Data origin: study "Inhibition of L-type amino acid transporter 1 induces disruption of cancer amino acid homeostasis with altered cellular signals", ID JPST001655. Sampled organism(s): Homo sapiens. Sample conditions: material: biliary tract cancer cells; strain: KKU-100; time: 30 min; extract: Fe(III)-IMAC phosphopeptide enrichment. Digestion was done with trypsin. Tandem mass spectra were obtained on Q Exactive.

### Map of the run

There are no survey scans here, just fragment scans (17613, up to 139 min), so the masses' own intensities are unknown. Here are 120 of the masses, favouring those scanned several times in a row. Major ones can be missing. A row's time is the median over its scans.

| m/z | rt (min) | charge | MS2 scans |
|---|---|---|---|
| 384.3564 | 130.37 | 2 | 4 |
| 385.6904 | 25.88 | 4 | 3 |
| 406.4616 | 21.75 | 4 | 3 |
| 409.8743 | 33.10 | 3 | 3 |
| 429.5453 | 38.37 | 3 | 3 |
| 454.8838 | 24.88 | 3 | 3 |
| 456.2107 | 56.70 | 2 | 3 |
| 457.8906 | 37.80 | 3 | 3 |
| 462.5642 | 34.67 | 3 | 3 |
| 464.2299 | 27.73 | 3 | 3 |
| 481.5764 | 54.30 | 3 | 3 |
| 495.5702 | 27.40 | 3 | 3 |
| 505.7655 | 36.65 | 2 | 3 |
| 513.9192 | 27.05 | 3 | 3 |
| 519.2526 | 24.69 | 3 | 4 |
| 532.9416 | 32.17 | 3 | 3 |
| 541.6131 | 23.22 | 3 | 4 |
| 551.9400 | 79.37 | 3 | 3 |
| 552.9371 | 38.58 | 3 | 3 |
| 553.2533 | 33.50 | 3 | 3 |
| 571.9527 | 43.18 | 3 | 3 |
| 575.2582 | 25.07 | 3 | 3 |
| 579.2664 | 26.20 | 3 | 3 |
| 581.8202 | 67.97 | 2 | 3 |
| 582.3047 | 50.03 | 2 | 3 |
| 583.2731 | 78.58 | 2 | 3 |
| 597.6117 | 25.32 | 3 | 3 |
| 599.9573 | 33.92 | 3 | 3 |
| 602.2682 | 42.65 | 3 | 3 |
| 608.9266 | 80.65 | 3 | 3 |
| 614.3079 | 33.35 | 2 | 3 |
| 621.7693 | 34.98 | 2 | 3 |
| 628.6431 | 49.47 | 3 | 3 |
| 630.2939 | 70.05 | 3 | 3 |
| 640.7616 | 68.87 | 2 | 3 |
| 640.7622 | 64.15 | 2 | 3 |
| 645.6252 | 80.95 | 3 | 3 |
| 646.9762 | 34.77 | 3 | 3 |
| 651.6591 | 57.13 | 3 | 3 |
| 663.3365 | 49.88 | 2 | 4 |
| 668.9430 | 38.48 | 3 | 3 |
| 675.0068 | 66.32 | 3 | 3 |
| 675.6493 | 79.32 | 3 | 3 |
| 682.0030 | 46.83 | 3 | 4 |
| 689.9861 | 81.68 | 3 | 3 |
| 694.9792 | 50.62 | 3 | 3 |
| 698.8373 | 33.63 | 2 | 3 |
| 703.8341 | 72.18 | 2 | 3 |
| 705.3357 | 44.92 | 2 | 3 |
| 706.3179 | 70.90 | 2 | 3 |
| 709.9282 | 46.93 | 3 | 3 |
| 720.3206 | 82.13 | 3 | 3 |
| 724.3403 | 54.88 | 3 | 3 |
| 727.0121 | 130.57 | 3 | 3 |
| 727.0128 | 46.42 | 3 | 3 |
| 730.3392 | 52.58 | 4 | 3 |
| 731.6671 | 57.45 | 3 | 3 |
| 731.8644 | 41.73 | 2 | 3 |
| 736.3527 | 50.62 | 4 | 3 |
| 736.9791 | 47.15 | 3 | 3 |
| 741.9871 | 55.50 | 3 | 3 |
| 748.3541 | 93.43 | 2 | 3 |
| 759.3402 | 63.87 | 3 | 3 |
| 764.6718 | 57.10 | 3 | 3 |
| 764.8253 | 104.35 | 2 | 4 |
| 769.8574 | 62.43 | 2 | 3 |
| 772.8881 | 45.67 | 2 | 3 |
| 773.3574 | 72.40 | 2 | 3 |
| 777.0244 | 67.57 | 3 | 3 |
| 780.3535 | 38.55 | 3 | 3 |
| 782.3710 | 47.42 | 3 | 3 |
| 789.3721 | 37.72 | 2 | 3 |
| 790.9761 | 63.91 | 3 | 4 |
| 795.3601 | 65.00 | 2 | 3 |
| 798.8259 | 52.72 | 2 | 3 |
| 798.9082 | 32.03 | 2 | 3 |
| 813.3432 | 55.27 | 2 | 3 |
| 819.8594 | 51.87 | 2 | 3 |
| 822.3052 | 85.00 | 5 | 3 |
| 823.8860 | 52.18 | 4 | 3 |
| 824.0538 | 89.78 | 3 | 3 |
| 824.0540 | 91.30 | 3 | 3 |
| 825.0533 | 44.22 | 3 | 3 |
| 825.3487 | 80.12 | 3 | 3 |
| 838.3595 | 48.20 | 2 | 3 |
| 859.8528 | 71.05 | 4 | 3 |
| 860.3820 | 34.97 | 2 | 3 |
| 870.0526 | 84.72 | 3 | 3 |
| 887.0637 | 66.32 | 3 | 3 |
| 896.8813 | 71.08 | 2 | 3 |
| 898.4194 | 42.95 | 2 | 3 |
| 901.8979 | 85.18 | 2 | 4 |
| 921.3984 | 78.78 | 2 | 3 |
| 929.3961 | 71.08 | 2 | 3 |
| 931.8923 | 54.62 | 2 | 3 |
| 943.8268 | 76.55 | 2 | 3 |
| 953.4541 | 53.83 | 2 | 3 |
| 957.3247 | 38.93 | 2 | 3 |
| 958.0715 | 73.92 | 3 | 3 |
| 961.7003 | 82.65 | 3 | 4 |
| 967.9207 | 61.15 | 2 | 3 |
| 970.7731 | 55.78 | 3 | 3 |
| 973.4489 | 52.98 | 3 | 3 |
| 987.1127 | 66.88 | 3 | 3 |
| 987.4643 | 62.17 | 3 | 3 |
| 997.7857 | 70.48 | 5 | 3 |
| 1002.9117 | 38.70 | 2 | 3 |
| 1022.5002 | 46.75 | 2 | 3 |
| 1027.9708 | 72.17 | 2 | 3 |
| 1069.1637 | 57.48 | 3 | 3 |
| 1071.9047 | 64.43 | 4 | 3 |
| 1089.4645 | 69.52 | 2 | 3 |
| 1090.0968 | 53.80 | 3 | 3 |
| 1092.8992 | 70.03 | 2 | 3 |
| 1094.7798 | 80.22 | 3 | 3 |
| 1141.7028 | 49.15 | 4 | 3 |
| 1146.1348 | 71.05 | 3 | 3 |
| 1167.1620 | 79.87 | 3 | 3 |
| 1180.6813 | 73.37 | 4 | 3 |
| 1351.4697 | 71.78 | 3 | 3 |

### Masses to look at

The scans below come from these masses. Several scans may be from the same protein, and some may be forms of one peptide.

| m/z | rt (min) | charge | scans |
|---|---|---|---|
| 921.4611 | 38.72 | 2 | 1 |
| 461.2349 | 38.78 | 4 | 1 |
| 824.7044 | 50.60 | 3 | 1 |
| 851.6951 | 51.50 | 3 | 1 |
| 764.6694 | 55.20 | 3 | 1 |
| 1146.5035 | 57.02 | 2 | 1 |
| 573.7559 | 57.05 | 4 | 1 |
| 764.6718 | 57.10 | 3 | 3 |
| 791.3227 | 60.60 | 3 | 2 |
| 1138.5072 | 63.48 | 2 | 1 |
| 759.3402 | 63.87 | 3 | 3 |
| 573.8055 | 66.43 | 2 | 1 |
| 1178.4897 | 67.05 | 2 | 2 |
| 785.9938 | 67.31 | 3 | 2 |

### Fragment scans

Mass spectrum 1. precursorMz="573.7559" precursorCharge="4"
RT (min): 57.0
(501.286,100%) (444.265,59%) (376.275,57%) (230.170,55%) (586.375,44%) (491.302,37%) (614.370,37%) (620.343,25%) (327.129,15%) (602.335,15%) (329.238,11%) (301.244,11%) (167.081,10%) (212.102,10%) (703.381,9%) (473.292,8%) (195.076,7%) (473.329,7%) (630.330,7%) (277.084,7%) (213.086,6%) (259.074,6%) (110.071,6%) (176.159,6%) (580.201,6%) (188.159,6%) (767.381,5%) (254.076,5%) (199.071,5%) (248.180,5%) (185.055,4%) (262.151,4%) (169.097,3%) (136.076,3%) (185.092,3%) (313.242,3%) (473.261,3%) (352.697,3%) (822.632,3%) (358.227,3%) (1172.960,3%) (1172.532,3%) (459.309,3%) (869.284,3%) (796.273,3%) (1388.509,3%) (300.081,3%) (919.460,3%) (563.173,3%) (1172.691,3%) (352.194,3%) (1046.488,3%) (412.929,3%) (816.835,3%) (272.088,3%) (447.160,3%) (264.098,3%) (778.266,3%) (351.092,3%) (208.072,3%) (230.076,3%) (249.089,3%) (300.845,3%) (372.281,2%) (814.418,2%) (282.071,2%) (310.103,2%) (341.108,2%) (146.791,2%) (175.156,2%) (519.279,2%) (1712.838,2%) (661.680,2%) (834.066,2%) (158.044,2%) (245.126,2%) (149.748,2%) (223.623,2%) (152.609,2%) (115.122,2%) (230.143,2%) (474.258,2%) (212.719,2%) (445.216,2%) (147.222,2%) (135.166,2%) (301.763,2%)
Assignment: [+229.1629]-VDGIPNDS[+79.9663]SDSEM[+15.9949]EDK[+229.1629]
Confidence: 0.40
Lower-ranked matches: [+229.1629]-VDGIPNDSS[+79.9663]DSEM[+15.9949]EDK[+229.1629] 0.30; [+229.1629]-VDGIPNDSSDS[+79.9663]EM[+15.9949]EDK[+229.1629] 0.25
Source protein: 3'-5' RNA helicase YTHDC2 (YTHDC2, Q9H6S0)
Interpreted peaks (best match):
b_3 501.286
b_2 444.265
y_1 376.275
tag ion 230.170
a_4 586.375
y_2 491.302
b_4 614.370
y_3 620.343
int. PND 327.129
y_3-H2O 602.335
b_1 329.238
a_1 301.244
int. PN 212.102
y_4-CH4SO 703.381
a_3 473.292
int. EM[+15.9949] 277.084
int. EM[+15.9949]-H2O 259.074
y_4 767.381
y_6-CH4SO 919.460
int. ND 230.076
int. EM[+15.9949]-CO 249.089

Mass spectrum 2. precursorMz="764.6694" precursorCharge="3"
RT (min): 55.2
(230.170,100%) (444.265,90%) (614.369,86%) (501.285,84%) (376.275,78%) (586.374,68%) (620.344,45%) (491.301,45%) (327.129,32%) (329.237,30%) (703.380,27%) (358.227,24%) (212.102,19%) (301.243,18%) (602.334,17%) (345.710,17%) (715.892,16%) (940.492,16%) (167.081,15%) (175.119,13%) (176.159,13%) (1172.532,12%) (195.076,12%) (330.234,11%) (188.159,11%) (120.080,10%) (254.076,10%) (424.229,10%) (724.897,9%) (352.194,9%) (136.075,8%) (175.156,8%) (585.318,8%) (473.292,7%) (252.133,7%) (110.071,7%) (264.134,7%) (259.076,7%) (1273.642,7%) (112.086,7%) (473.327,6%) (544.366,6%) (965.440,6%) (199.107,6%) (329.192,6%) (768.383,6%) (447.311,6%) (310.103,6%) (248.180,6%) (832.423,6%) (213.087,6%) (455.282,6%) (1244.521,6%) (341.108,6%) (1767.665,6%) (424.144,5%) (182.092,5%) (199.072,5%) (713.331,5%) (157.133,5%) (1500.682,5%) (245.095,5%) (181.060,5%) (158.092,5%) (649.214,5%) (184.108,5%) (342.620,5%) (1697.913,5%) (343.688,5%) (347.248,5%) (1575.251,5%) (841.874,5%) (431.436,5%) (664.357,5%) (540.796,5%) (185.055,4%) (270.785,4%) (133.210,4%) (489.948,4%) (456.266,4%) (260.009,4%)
Assignment: [+229.1629]-VDGIPNDSSDS[+79.9663]EM[+15.9949]EDK[+229.1629]
Confidence: 0.60
Lower-ranked matches: [+229.1629]-VDGIPNDS[+79.9663]SDSEM[+15.9949]EDK[+229.1629] 0.20; [+229.1629]-VDGIPNDSS[+79.9663]DSEM[+15.9949]EDK[+229.1629] 0.15
Source protein: 3'-5' RNA helicase YTHDC2 (YTHDC2, Q9H6S0)
Interpreted peaks (best match):
tag ion 230.170
b_2 444.265
b_4 614.369
b_3 501.285
y_1 376.275
a_4 586.374
y_3 620.344
y_2 491.301
int. PND 327.129
b_1 329.237
y_4-CH4SO 703.380
int. PN 212.102
a_1 301.243
y_3-H2O 602.334
b_7 940.492
a_3 473.292
y_6-H3PO4 965.440
y_5-CH4SO 832.423
int. PN-CO 184.108

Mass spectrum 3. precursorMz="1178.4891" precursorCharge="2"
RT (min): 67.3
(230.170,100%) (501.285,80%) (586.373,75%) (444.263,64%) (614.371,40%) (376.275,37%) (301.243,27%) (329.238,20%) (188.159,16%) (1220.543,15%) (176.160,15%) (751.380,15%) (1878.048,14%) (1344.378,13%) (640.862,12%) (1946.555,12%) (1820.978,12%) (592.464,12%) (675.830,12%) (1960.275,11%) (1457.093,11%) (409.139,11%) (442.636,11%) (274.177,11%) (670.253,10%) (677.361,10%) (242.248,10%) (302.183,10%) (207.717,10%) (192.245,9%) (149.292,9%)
Assignment: [+229.1629]-VDGIPNDS[+79.9663]SDS[+79.9663]EMEDK[+229.1629]
Confidence: 0.35
Lower-ranked matches: [+229.1629]-VDGIPNDS[+79.9663]S[+79.9663]DSEMEDK[+229.1629] 0.30; [+229.1629]-VDGIPNDSS[+79.9663]DS[+79.9663]EMEDK[+229.1629] 0.20
Source protein: 3'-5' RNA helicase YTHDC2 (YTHDC2, Q9H6S0)
Interpreted peaks (best match):
tag ion 230.170
b_3 501.285
a_4 586.373
b_2 444.263
b_4 614.371
y_1 376.275
a_1 301.243
b_1 329.238
y_4 751.380

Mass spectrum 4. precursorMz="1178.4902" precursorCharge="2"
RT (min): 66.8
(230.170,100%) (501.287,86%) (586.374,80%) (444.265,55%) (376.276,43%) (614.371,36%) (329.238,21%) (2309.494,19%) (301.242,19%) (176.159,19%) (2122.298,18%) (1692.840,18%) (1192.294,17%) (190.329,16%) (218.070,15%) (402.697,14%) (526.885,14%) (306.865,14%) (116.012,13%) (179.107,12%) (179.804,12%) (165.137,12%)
Assignment: [+229.1629]-VDGIPNDS[+79.9663]SDS[+79.9663]EMEDK[+229.1629]
Confidence: 0.45
Lower-ranked matches: [+229.1629]-VDGIPNDS[+79.9663]S[+79.9663]DSEMEDK[+229.1629] 0.30; [+229.1629]-VDGIPNDSS[+79.9663]DS[+79.9663]EMEDK[+229.1629] 0.15
Source protein: 3'-5' RNA helicase YTHDC2 (YTHDC2, Q9H6S0)
Interpreted peaks (best match):
tag ion 230.170
b_3 501.287
a_4 586.374
b_2 444.265
y_1 376.276
b_4 614.371
b_1 329.238
a_1 301.242

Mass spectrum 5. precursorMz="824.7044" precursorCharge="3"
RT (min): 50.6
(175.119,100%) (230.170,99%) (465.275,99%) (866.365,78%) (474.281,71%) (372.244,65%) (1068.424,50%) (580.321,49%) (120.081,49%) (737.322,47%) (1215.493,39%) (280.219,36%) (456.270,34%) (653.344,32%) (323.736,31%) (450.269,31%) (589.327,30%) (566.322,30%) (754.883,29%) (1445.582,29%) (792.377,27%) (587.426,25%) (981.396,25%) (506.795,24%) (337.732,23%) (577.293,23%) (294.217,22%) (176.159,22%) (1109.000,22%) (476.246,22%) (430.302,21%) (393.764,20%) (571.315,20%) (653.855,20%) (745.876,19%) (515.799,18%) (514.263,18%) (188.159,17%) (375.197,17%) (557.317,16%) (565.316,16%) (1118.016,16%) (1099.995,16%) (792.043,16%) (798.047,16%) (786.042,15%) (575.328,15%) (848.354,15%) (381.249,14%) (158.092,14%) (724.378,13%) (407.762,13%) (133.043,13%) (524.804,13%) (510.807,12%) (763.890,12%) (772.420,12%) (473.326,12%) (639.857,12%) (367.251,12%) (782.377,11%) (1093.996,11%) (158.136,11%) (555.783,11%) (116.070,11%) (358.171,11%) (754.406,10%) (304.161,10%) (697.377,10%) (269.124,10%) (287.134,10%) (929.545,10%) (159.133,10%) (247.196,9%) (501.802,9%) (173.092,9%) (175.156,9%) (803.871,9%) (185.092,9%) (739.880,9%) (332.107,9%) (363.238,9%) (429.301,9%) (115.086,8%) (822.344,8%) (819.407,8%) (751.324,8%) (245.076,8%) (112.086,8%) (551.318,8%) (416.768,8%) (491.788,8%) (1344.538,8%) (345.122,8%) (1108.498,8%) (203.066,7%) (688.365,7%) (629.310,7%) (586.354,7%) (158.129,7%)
Assignment: [+229.1629]-K[+229.1629]SS[+79.9663]ADTEFSDEC[+57.0215]TTAER
Confidence: 0.98
Source protein: 3'-5' RNA helicase YTHDC2 (YTHDC2, Q9H6S0)
Interpreted peaks:
y_1 175.119
tag ion 230.170
b_5-H3PO4++ 465.275
y_7 866.365
b_3-H3PO4++ 372.244
y_9 1068.424
b_7-H3PO4++ 580.321
immonium F 120.081
y_6 737.322
y_10 1215.493
b_10-H3PO4++ 754.883
y_12 1445.582
p-H3PO4+++ M+1 792.377
b_1 587.426
y_8 981.396
b_2++ 337.732
y_5 577.293
b_1++ 294.217
y_4 476.246
b_8-H3PO4++ 653.855
b_6-H3PO4++ 515.799
b_5++ 514.263
y_3 375.197
p-H3PO4+++ 792.043
y_7-H2O 848.354
y_1-NH3 158.092
b_4-H3PO4++ 407.762
immonium C(cam) 133.043
b_6-H2O++ 555.783
y_3-NH3 358.171
y_2 304.161
b_9-H3PO4++ 697.377
y_2-NH3 287.134
b_5-H3PO4 929.545
int. TA 173.092
b_10++ 803.871
int. SDE 332.107
b_11-H3PO4++ 819.407
int. DE 245.076
immonium R-NH3 112.086
y_11 1344.538
int. SD 203.066
b_7++ 629.310

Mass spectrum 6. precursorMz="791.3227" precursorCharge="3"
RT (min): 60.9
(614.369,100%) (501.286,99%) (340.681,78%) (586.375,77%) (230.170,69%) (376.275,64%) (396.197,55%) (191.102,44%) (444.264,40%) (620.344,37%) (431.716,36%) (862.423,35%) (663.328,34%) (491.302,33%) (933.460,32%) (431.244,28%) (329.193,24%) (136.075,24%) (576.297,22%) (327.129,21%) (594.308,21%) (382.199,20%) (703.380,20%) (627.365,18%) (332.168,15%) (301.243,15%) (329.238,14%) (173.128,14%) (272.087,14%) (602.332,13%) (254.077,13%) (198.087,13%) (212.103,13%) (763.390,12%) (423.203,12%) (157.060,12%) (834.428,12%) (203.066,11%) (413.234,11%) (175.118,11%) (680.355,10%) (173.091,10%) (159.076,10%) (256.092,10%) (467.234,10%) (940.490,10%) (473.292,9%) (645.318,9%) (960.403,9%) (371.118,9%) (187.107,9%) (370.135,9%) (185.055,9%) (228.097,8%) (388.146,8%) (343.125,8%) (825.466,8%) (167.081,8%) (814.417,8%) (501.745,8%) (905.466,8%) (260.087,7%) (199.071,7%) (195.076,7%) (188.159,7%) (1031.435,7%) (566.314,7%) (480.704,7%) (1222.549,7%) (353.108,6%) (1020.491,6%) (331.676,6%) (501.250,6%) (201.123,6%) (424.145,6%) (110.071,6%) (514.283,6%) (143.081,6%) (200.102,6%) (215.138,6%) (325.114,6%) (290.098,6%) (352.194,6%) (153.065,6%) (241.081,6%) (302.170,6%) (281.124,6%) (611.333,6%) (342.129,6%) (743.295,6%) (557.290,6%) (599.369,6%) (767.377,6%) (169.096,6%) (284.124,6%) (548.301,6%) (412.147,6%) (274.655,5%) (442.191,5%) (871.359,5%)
Assignment: [+229.1629]-VDGIPNDS[+79.9663]S[+79.9663]DSEM[+15.9949]EDK[+229.1629]
Confidence: 0.40
Lower-ranked matches: [+229.1629]-VDGIPNDS[+79.9663]SDS[+79.9663]EM[+15.9949]EDK[+229.1629] 0.30; [+229.1629]-VDGIPNDSS[+79.9663]DS[+79.9663]EM[+15.9949]EDK[+229.1629] 0.20
Source protein: 3'-5' RNA helicase YTHDC2 (YTHDC2, Q9H6S0)
Interpreted peaks (best match):
b_4 614.369
b_3 501.286
a_4 586.375
tag ion 230.170
y_1 376.275
b_2 444.264
y_3 620.344
y_2 491.302
int. PND 327.129
y_4-CH4SO 703.380
a_1 301.243
b_1 329.238
y_3-H2O 602.332
b_7 940.490
a_3 473.292
b_6 825.466
y_4 767.377

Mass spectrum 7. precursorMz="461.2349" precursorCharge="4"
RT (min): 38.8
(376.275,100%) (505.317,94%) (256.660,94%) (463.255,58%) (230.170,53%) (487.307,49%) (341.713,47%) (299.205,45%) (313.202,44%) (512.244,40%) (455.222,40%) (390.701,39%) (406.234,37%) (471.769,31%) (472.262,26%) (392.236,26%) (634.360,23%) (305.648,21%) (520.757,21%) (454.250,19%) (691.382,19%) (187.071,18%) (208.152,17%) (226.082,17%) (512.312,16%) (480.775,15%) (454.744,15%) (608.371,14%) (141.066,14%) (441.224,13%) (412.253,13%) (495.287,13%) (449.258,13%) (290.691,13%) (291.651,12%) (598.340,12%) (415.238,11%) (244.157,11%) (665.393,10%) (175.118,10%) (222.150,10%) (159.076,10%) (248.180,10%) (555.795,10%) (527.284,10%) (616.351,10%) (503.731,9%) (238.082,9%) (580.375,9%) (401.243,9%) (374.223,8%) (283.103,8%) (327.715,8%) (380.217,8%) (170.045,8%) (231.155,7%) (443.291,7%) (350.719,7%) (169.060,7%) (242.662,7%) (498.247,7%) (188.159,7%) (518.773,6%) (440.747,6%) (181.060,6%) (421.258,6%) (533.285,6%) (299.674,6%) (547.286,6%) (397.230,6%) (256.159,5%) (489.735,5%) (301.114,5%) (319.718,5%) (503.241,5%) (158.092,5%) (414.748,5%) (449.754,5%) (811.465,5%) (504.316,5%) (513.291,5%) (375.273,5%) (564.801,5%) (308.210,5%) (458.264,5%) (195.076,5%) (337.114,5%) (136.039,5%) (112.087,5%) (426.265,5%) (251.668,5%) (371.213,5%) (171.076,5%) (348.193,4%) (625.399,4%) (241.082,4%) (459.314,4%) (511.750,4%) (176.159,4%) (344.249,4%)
Assignment: [+229.1629]-RGS[+79.9663]IGENQGEEK[+229.1629]
Confidence: 0.99
Source protein: a variant or close relative of Caldesmon (CALD1, Q05682)
Interpreted peaks:
y_1 376.275
y_2 505.317
b_3-H3PO4++ 256.660
b_7-H3PO4++ 463.255
tag ion 230.170
y_2-H2O 487.307
b_5-H3PO4++ 341.713
b_4-H3PO4++ 313.202
b_7++ 512.244
b_6++ 455.222
b_5++ 390.701
b_6-H3PO4++ 406.234
y_3 634.360
b_3++ 305.648
y_4 691.382
int. GE 187.071
b_3-H3PO4 512.312
y_2-H2O++ 244.157
b_2++ 222.150
int. GE-CO 159.076
b_9-H3PO4++ 555.795
b_8-H3PO4++ 527.284
y_3-H2O 616.351
b_7-NH3++ 503.731
int. GEN-H2O 283.103
b_2 443.291
int. GE-H2O 169.060
int. GEN 301.114
b_7-H2O++ 503.241
b_6-H3PO4 811.465
immonium R-NH3 112.087
b_2-NH3 426.265
b_4-H3PO4 625.399

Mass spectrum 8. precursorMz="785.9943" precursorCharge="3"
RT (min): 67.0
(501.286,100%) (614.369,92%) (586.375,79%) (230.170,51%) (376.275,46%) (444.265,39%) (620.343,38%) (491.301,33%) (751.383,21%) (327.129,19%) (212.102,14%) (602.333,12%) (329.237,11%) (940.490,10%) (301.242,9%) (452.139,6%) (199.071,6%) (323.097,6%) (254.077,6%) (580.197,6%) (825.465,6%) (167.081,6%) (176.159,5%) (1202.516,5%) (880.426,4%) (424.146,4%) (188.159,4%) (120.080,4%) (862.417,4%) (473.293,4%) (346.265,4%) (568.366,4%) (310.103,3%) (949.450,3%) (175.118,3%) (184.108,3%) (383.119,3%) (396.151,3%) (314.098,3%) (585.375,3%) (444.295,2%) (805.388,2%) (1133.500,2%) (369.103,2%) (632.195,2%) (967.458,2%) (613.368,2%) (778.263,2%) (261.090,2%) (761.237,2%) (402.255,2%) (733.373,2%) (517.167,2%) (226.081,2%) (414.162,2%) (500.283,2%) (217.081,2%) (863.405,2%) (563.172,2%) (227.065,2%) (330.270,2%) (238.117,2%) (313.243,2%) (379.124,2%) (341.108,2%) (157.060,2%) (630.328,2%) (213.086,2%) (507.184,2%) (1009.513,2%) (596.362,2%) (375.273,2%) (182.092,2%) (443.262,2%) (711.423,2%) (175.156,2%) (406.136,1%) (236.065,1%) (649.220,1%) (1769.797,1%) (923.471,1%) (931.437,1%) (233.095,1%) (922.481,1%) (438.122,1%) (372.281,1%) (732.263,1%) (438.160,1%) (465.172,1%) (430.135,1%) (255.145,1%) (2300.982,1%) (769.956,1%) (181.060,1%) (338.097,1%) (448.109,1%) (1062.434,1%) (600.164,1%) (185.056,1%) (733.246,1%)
Assignment: [+229.1629]-VDGIPNDS[+79.9663]S[+79.9663]DSEMEDK[+229.1629]
Confidence: 0.90
Source protein: 3'-5' RNA helicase YTHDC2 (YTHDC2, Q9H6S0)
Interpreted peaks:
b_3 501.286
b_4 614.369
a_4 586.375
tag ion 230.170
y_1 376.275
b_2 444.265
y_3 620.343
y_2 491.301
y_4 751.383
int. PND 327.129
int. PN 212.102
y_3-H2O 602.333
b_1 329.237
b_7 940.490
a_1 301.242
int. SE-H2O 199.071
b_6 825.465
y_5 880.426
y_5-H2O 862.417
a_3 473.293
y_6-H2O 949.450
int. PN-CO 184.108
y_6 967.458
int. EM 261.090
y_4-H2O 733.373
int. SE 217.081
y_5-NH3 863.405
b_8-H3PO4 1009.513
b_4-H2O 596.362
b_5 711.423
b_7-NH3 923.471
int. EM-CO 233.095
b_7-H2O 922.481

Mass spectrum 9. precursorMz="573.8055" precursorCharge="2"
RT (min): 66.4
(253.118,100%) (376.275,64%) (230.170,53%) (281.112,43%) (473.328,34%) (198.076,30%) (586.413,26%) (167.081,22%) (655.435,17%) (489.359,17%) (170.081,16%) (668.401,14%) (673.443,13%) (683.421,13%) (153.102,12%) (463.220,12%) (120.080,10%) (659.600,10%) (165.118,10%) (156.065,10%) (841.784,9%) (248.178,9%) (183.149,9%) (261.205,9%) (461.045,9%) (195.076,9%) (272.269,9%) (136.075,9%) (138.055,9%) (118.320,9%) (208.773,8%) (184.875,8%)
Assignment: none found

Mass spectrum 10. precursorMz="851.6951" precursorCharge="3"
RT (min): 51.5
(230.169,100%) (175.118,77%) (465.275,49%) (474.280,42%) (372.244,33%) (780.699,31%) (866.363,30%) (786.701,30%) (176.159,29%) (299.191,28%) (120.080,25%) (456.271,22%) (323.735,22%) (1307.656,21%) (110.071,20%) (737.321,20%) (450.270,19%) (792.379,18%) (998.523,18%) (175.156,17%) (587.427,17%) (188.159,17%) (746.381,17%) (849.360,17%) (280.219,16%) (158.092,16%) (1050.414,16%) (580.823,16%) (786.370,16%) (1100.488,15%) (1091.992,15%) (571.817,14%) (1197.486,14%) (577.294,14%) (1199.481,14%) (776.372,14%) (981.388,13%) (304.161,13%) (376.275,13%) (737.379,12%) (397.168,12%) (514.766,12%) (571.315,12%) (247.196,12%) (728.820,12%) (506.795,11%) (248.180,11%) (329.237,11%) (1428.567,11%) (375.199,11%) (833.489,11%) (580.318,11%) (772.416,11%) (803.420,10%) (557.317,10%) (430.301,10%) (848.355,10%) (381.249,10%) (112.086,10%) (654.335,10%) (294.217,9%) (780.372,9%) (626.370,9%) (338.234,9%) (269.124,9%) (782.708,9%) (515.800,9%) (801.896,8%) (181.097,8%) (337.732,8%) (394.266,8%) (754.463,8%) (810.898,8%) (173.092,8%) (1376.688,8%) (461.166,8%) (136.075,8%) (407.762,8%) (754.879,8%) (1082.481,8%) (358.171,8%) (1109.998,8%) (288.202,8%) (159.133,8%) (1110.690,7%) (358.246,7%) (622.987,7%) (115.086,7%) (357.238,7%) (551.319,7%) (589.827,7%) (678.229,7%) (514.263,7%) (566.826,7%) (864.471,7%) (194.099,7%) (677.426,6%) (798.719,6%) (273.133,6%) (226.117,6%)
Assignment: [+229.1629]-K[+229.1629]SS[+79.9663]ADTEFS[+79.9663]DEC[+57.0215]TTAER with an M+1 precursor
Confidence: 0.95
Source protein: 3'-5' RNA helicase YTHDC2 (YTHDC2, Q9H6S0)
Interpreted peaks:
tag ion 230.169
y_1 175.118
b_5-H3PO4++ 465.275
b_3-H3PO4++ 372.244
y_7 866.363
immonium F 120.080
y_6 737.321
b_1 587.427
y_7-H2O M+1 849.360
y_1-NH3 158.092
y_9-H3PO4 1050.414
b_7-H3PO4++ M+1 580.823
y_10-H3PO4 1197.486
y_5 577.294
y_8 981.388
y_2 304.161
b_5++ M+1 514.766
y_3 375.199
b_7-H3PO4++ 580.318
y_7-H2O 848.355
immonium R-NH3 112.086
b_1++ 294.217
b_2++ M+1 338.234
b_6-H3PO4++ 515.800
b_2++ 337.732
b_4-H3PO4++ 407.762
y_3-NH3 358.171
b_5++ 514.263

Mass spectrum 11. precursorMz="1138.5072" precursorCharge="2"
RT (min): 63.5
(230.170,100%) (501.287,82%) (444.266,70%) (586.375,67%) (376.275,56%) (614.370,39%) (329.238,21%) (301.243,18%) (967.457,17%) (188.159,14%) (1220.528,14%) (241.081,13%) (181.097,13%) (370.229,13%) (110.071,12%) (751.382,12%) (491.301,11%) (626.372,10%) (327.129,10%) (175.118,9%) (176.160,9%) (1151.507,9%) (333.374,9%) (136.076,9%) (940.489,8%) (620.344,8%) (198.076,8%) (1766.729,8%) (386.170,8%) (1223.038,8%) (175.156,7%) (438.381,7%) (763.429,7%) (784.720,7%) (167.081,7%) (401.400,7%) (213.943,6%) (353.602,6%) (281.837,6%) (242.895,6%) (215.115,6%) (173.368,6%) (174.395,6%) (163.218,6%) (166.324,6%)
Compared with scan 8, this peptide measures about 79.96 Da lighter. The peaks in common include scan 8's b_3, b_4, b_7, y_1, y_2, y_3, y_4 and y_6.
Assignment: [+229.1629]-VDGIPNDSS[+79.9663]DSEMEDK[+229.1629]
Confidence: 0.70
Lower-ranked matches: [+229.1629]-VDGIPNDS[+79.9663]SDSEMEDK[+229.1629] 0.30
Source protein: 3'-5' RNA helicase YTHDC2 (YTHDC2, Q9H6S0)
Interpreted peaks (best match):
tag ion 230.170
b_3 501.287
b_2 444.266
a_4 586.375
y_1 376.275
b_4 614.370
b_1 329.238
a_1 301.243
y_6 967.457
y_4 751.382
y_2 491.301
int. PND 327.129
y_8-H3PO4 1151.507
b_7 940.489
y_3 620.344

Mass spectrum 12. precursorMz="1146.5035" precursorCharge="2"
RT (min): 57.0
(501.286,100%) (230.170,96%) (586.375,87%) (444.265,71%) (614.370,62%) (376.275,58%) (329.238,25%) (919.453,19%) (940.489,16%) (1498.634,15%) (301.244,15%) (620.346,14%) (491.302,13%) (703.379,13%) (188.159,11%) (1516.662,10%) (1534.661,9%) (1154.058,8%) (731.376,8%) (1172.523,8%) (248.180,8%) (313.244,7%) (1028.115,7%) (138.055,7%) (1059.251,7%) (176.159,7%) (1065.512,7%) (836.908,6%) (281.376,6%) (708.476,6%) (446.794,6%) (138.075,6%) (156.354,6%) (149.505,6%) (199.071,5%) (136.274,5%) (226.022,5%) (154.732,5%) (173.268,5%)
Assignment: [+229.1629]-VDGIPNDSSDS[+79.9663]EM[+15.9949]EDK[+229.1629]
Confidence: 0.40
Lower-ranked matches: [+229.1629]-VDGIPNDSS[+79.9663]DSEM[+15.9949]EDK[+229.1629] 0.30; [+229.1629]-VDGIPNDS[+79.9663]SDSEM[+15.9949]EDK[+229.1629] 0.30
Source protein: 3'-5' RNA helicase YTHDC2 (YTHDC2, Q9H6S0)
Interpreted peaks (best match):
b_3 501.286
tag ion 230.170
a_4 586.375
b_2 444.265
b_4 614.370
y_1 376.275
b_1 329.238
b_7 940.489
a_1 301.244
y_3 620.346
y_2 491.302
y_4-CH4SO 703.379

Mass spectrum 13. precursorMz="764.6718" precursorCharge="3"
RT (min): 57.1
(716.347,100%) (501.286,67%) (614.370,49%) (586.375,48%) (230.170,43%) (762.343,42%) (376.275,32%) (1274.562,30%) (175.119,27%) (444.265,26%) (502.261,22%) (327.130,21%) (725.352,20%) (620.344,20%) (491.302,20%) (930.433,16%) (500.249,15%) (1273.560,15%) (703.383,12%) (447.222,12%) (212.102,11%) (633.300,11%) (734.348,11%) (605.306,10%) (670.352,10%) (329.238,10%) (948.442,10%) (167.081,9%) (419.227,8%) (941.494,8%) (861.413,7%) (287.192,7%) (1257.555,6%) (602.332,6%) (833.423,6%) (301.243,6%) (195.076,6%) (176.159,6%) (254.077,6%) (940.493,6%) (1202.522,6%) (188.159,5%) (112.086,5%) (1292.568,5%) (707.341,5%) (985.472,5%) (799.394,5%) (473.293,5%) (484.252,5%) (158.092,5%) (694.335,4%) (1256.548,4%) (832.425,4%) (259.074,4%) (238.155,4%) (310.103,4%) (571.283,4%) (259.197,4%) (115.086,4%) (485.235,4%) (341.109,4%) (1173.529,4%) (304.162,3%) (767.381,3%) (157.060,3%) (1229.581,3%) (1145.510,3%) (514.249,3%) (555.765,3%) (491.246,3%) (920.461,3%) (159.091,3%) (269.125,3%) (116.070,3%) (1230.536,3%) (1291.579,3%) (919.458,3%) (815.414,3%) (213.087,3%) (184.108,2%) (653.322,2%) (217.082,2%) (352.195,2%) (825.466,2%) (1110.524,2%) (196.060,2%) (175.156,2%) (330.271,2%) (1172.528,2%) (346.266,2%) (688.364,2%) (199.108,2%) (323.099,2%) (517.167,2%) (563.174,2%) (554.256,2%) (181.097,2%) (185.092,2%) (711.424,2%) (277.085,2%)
Compared with scan 8, the neutral mass is about 63.97 Da lighter. The peaks in common include that scan's b_3, b_4, b_5, b_6, b_7, y_1, y_2 and y_3.
Assignment: [+229.1629]-VDGIPNDSSDS[+79.9663]EM[+15.9949]EDK[+229.1629]
Confidence: 0.65
Lower-ranked matches: [+229.1629]-VDGIPNDS[+79.9663]SDSEM[+15.9949]EDK[+229.1629] 0.20; [+229.1629]-VDGIPNDSS[+79.9663]DSEM[+15.9949]EDK[+229.1629] 0.10
Source protein: 3'-5' RNA helicase YTHDC2 (YTHDC2, Q9H6S0)
Interpreted peaks (best match):
b_3 501.286
b_4 614.370
a_4 586.375
tag ion 230.170
y_1 376.275
b_2 444.265
int. PND 327.130
y_3 620.344
y_2 491.302
y_4-CH4SO 703.383
b_1 329.238
y_3-H2O 602.332
a_1 301.243
b_7 940.493
a_3 473.293
y_5-CH4SO 832.425
y_4 767.381
b_10 1229.581
b_6 825.466
b_5 711.424

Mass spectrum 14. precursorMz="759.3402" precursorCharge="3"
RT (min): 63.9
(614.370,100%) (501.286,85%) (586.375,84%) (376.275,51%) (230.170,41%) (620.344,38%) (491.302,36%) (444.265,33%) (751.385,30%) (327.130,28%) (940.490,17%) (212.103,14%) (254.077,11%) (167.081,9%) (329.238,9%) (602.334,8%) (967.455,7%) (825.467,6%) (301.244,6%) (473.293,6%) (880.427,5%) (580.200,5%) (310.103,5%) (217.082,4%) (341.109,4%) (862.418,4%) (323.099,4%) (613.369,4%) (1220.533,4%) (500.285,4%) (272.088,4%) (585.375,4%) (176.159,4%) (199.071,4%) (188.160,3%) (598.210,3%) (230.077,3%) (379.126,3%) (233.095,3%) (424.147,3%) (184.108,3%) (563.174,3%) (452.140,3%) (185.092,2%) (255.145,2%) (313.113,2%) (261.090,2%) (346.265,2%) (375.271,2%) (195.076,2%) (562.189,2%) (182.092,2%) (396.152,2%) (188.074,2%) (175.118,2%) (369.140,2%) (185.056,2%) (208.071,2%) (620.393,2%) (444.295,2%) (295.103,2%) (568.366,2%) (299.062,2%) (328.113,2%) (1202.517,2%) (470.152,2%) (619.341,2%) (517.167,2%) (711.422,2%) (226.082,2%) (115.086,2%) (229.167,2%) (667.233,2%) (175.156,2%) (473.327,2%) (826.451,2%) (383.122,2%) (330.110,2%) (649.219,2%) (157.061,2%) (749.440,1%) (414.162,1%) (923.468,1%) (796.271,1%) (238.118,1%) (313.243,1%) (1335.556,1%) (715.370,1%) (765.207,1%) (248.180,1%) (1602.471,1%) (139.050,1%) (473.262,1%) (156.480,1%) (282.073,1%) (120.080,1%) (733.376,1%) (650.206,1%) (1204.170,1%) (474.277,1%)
Relative to scan 8, this peptide measures about 79.96 Da lighter. The peaks in common include that scan's b_6, b_7, y_1, y_2, y_3, y_4, y_5 and y_6.
Assignment: [+229.1629]-VDGIPNDS[+79.9663]SDSEMEDK[+229.1629]
Confidence: 0.50
Lower-ranked matches: [+229.1629]-VDGIPNDSS[+79.9663]DSEMEDK[+229.1629] 0.45
Source protein: 3'-5' RNA helicase YTHDC2 (YTHDC2, Q9H6S0)
Interpreted peaks (best match):
b_4 614.370
b_3 501.286
a_4 586.375
y_1 376.275
tag ion 230.170
y_3 620.344
y_2 491.302
b_2 444.265
y_4 751.385
int. PND 327.130
b_7 940.490
int. PN 212.103
b_1 329.238
y_3-H2O 602.334
y_6 967.455
b_6 825.467
a_1 301.244
a_3 473.293
y_5 880.427
int. SE 217.082
y_5-H2O 862.418
int. SE-H2O 199.071
int. ND 230.077
int. EM-CO 233.095
int. PN-CO 184.108
int. EM 261.090
b_5 711.422
b_7-NH3 923.468
y_4-H2O 733.376
y_2-NH3 474.277

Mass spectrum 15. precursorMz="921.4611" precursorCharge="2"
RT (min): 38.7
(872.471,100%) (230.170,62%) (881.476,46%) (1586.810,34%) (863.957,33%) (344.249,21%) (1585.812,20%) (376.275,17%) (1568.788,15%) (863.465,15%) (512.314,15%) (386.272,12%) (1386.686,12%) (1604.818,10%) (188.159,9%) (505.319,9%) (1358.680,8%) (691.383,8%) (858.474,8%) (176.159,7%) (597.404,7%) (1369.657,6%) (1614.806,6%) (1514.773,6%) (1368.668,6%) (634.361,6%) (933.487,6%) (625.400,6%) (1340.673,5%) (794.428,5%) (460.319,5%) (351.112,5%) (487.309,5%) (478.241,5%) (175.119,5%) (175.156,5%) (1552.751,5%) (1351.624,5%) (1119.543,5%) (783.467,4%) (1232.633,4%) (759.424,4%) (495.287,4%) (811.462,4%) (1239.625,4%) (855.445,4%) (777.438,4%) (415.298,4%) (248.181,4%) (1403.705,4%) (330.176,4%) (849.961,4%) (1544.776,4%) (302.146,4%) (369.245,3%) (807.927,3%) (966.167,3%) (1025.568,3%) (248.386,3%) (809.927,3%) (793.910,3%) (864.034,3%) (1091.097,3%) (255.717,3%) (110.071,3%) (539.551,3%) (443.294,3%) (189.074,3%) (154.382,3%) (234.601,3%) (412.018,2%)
Same neutral mass as scan 7, at another charge and at about the same time. The peaks in common include scan 7's b_2, y_1, y_2, y_3 and y_4.
Assignment: [+229.1629]-RGS[+79.9663]IGENQGEEK[+229.1629]
Confidence: 0.99
Source protein: a variant or close relative of Caldesmon (CALD1, Q05682)
Interpreted peaks:
p-H3PO4++ 872.471
tag ion 230.170
y_1 376.275
b_3-H3PO4 512.314
b_1 386.272
y_2 505.319
y_11-H3PO4 1358.680
y_4 691.383
b_11-H3PO4 1368.668
y_3 634.361
y_6 933.487
b_4-H3PO4 625.400
y_2-H2O 487.309
y_8 1119.543
y_9 1232.633
b_6-H3PO4 811.462
b_10-H3PO4 1239.625
a_2 415.298
b_2 443.294

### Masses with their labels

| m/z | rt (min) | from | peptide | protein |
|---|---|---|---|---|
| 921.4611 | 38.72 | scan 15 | [+229.1629]-RGS[+79.9663]IGENQGEEK[+229.1629] | a variant or close relative of CALD1 |
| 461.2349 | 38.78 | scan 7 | [+229.1629]-RGS[+79.9663]IGENQGEEK[+229.1629] | a variant or close relative of CALD1 |
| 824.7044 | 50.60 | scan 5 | [+229.1629]-K[+229.1629]SS[+79.9663]ADTEFSDEC[+57.0215]TTAER | YTHDC2 |
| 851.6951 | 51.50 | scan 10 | [+229.1629]-K[+229.1629]SS[+79.9663]ADTEFS[+79.9663]DEC[+57.0215]TTAER with an M+1 precursor | YTHDC2 |
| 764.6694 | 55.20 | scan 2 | [+229.1629]-VDGIPNDSSDS[+79.9663]EM[+15.9949]EDK[+229.1629] (site uncertain) | YTHDC2 |
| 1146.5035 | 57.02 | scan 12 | [+229.1629]-VDGIPNDSSDS[+79.9663]EM[+15.9949]EDK[+229.1629] (site uncertain) | YTHDC2 |
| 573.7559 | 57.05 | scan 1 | [+229.1629]-VDGIPNDS[+79.9663]SDSEM[+15.9949]EDK[+229.1629] (site uncertain) | YTHDC2 |
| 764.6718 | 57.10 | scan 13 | [+229.1629]-VDGIPNDSSDS[+79.9663]EM[+15.9949]EDK[+229.1629] (site uncertain) | YTHDC2 |
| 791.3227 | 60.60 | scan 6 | [+229.1629]-VDGIPNDS[+79.9663]S[+79.9663]DSEM[+15.9949]EDK[+229.1629] (site uncertain) | YTHDC2 |
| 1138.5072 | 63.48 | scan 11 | [+229.1629]-VDGIPNDSS[+79.9663]DSEMEDK[+229.1629] (site uncertain) | YTHDC2 |
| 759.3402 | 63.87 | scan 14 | [+229.1629]-VDGIPNDS[+79.9663]SDSEMEDK[+229.1629] (site uncertain) | YTHDC2 |
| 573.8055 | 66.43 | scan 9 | not assigned | - |
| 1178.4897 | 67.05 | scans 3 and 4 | [+229.1629]-VDGIPNDS[+79.9663]SDS[+79.9663]EMEDK[+229.1629] (site uncertain) | YTHDC2 |
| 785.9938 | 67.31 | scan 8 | [+229.1629]-VDGIPNDS[+79.9663]S[+79.9663]DSEMEDK[+229.1629] | YTHDC2 |

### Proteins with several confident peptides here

- Scans 1, 2, 3, 4, 5, 6, 8, 10, 11, 12, 13 and 14: 2 peptides of 3'-5' RNA helicase YTHDC2 (YTHDC2, Q9H6S0). These scans cover residues 1082-1097 and 1200-1216 of its 1430 residues.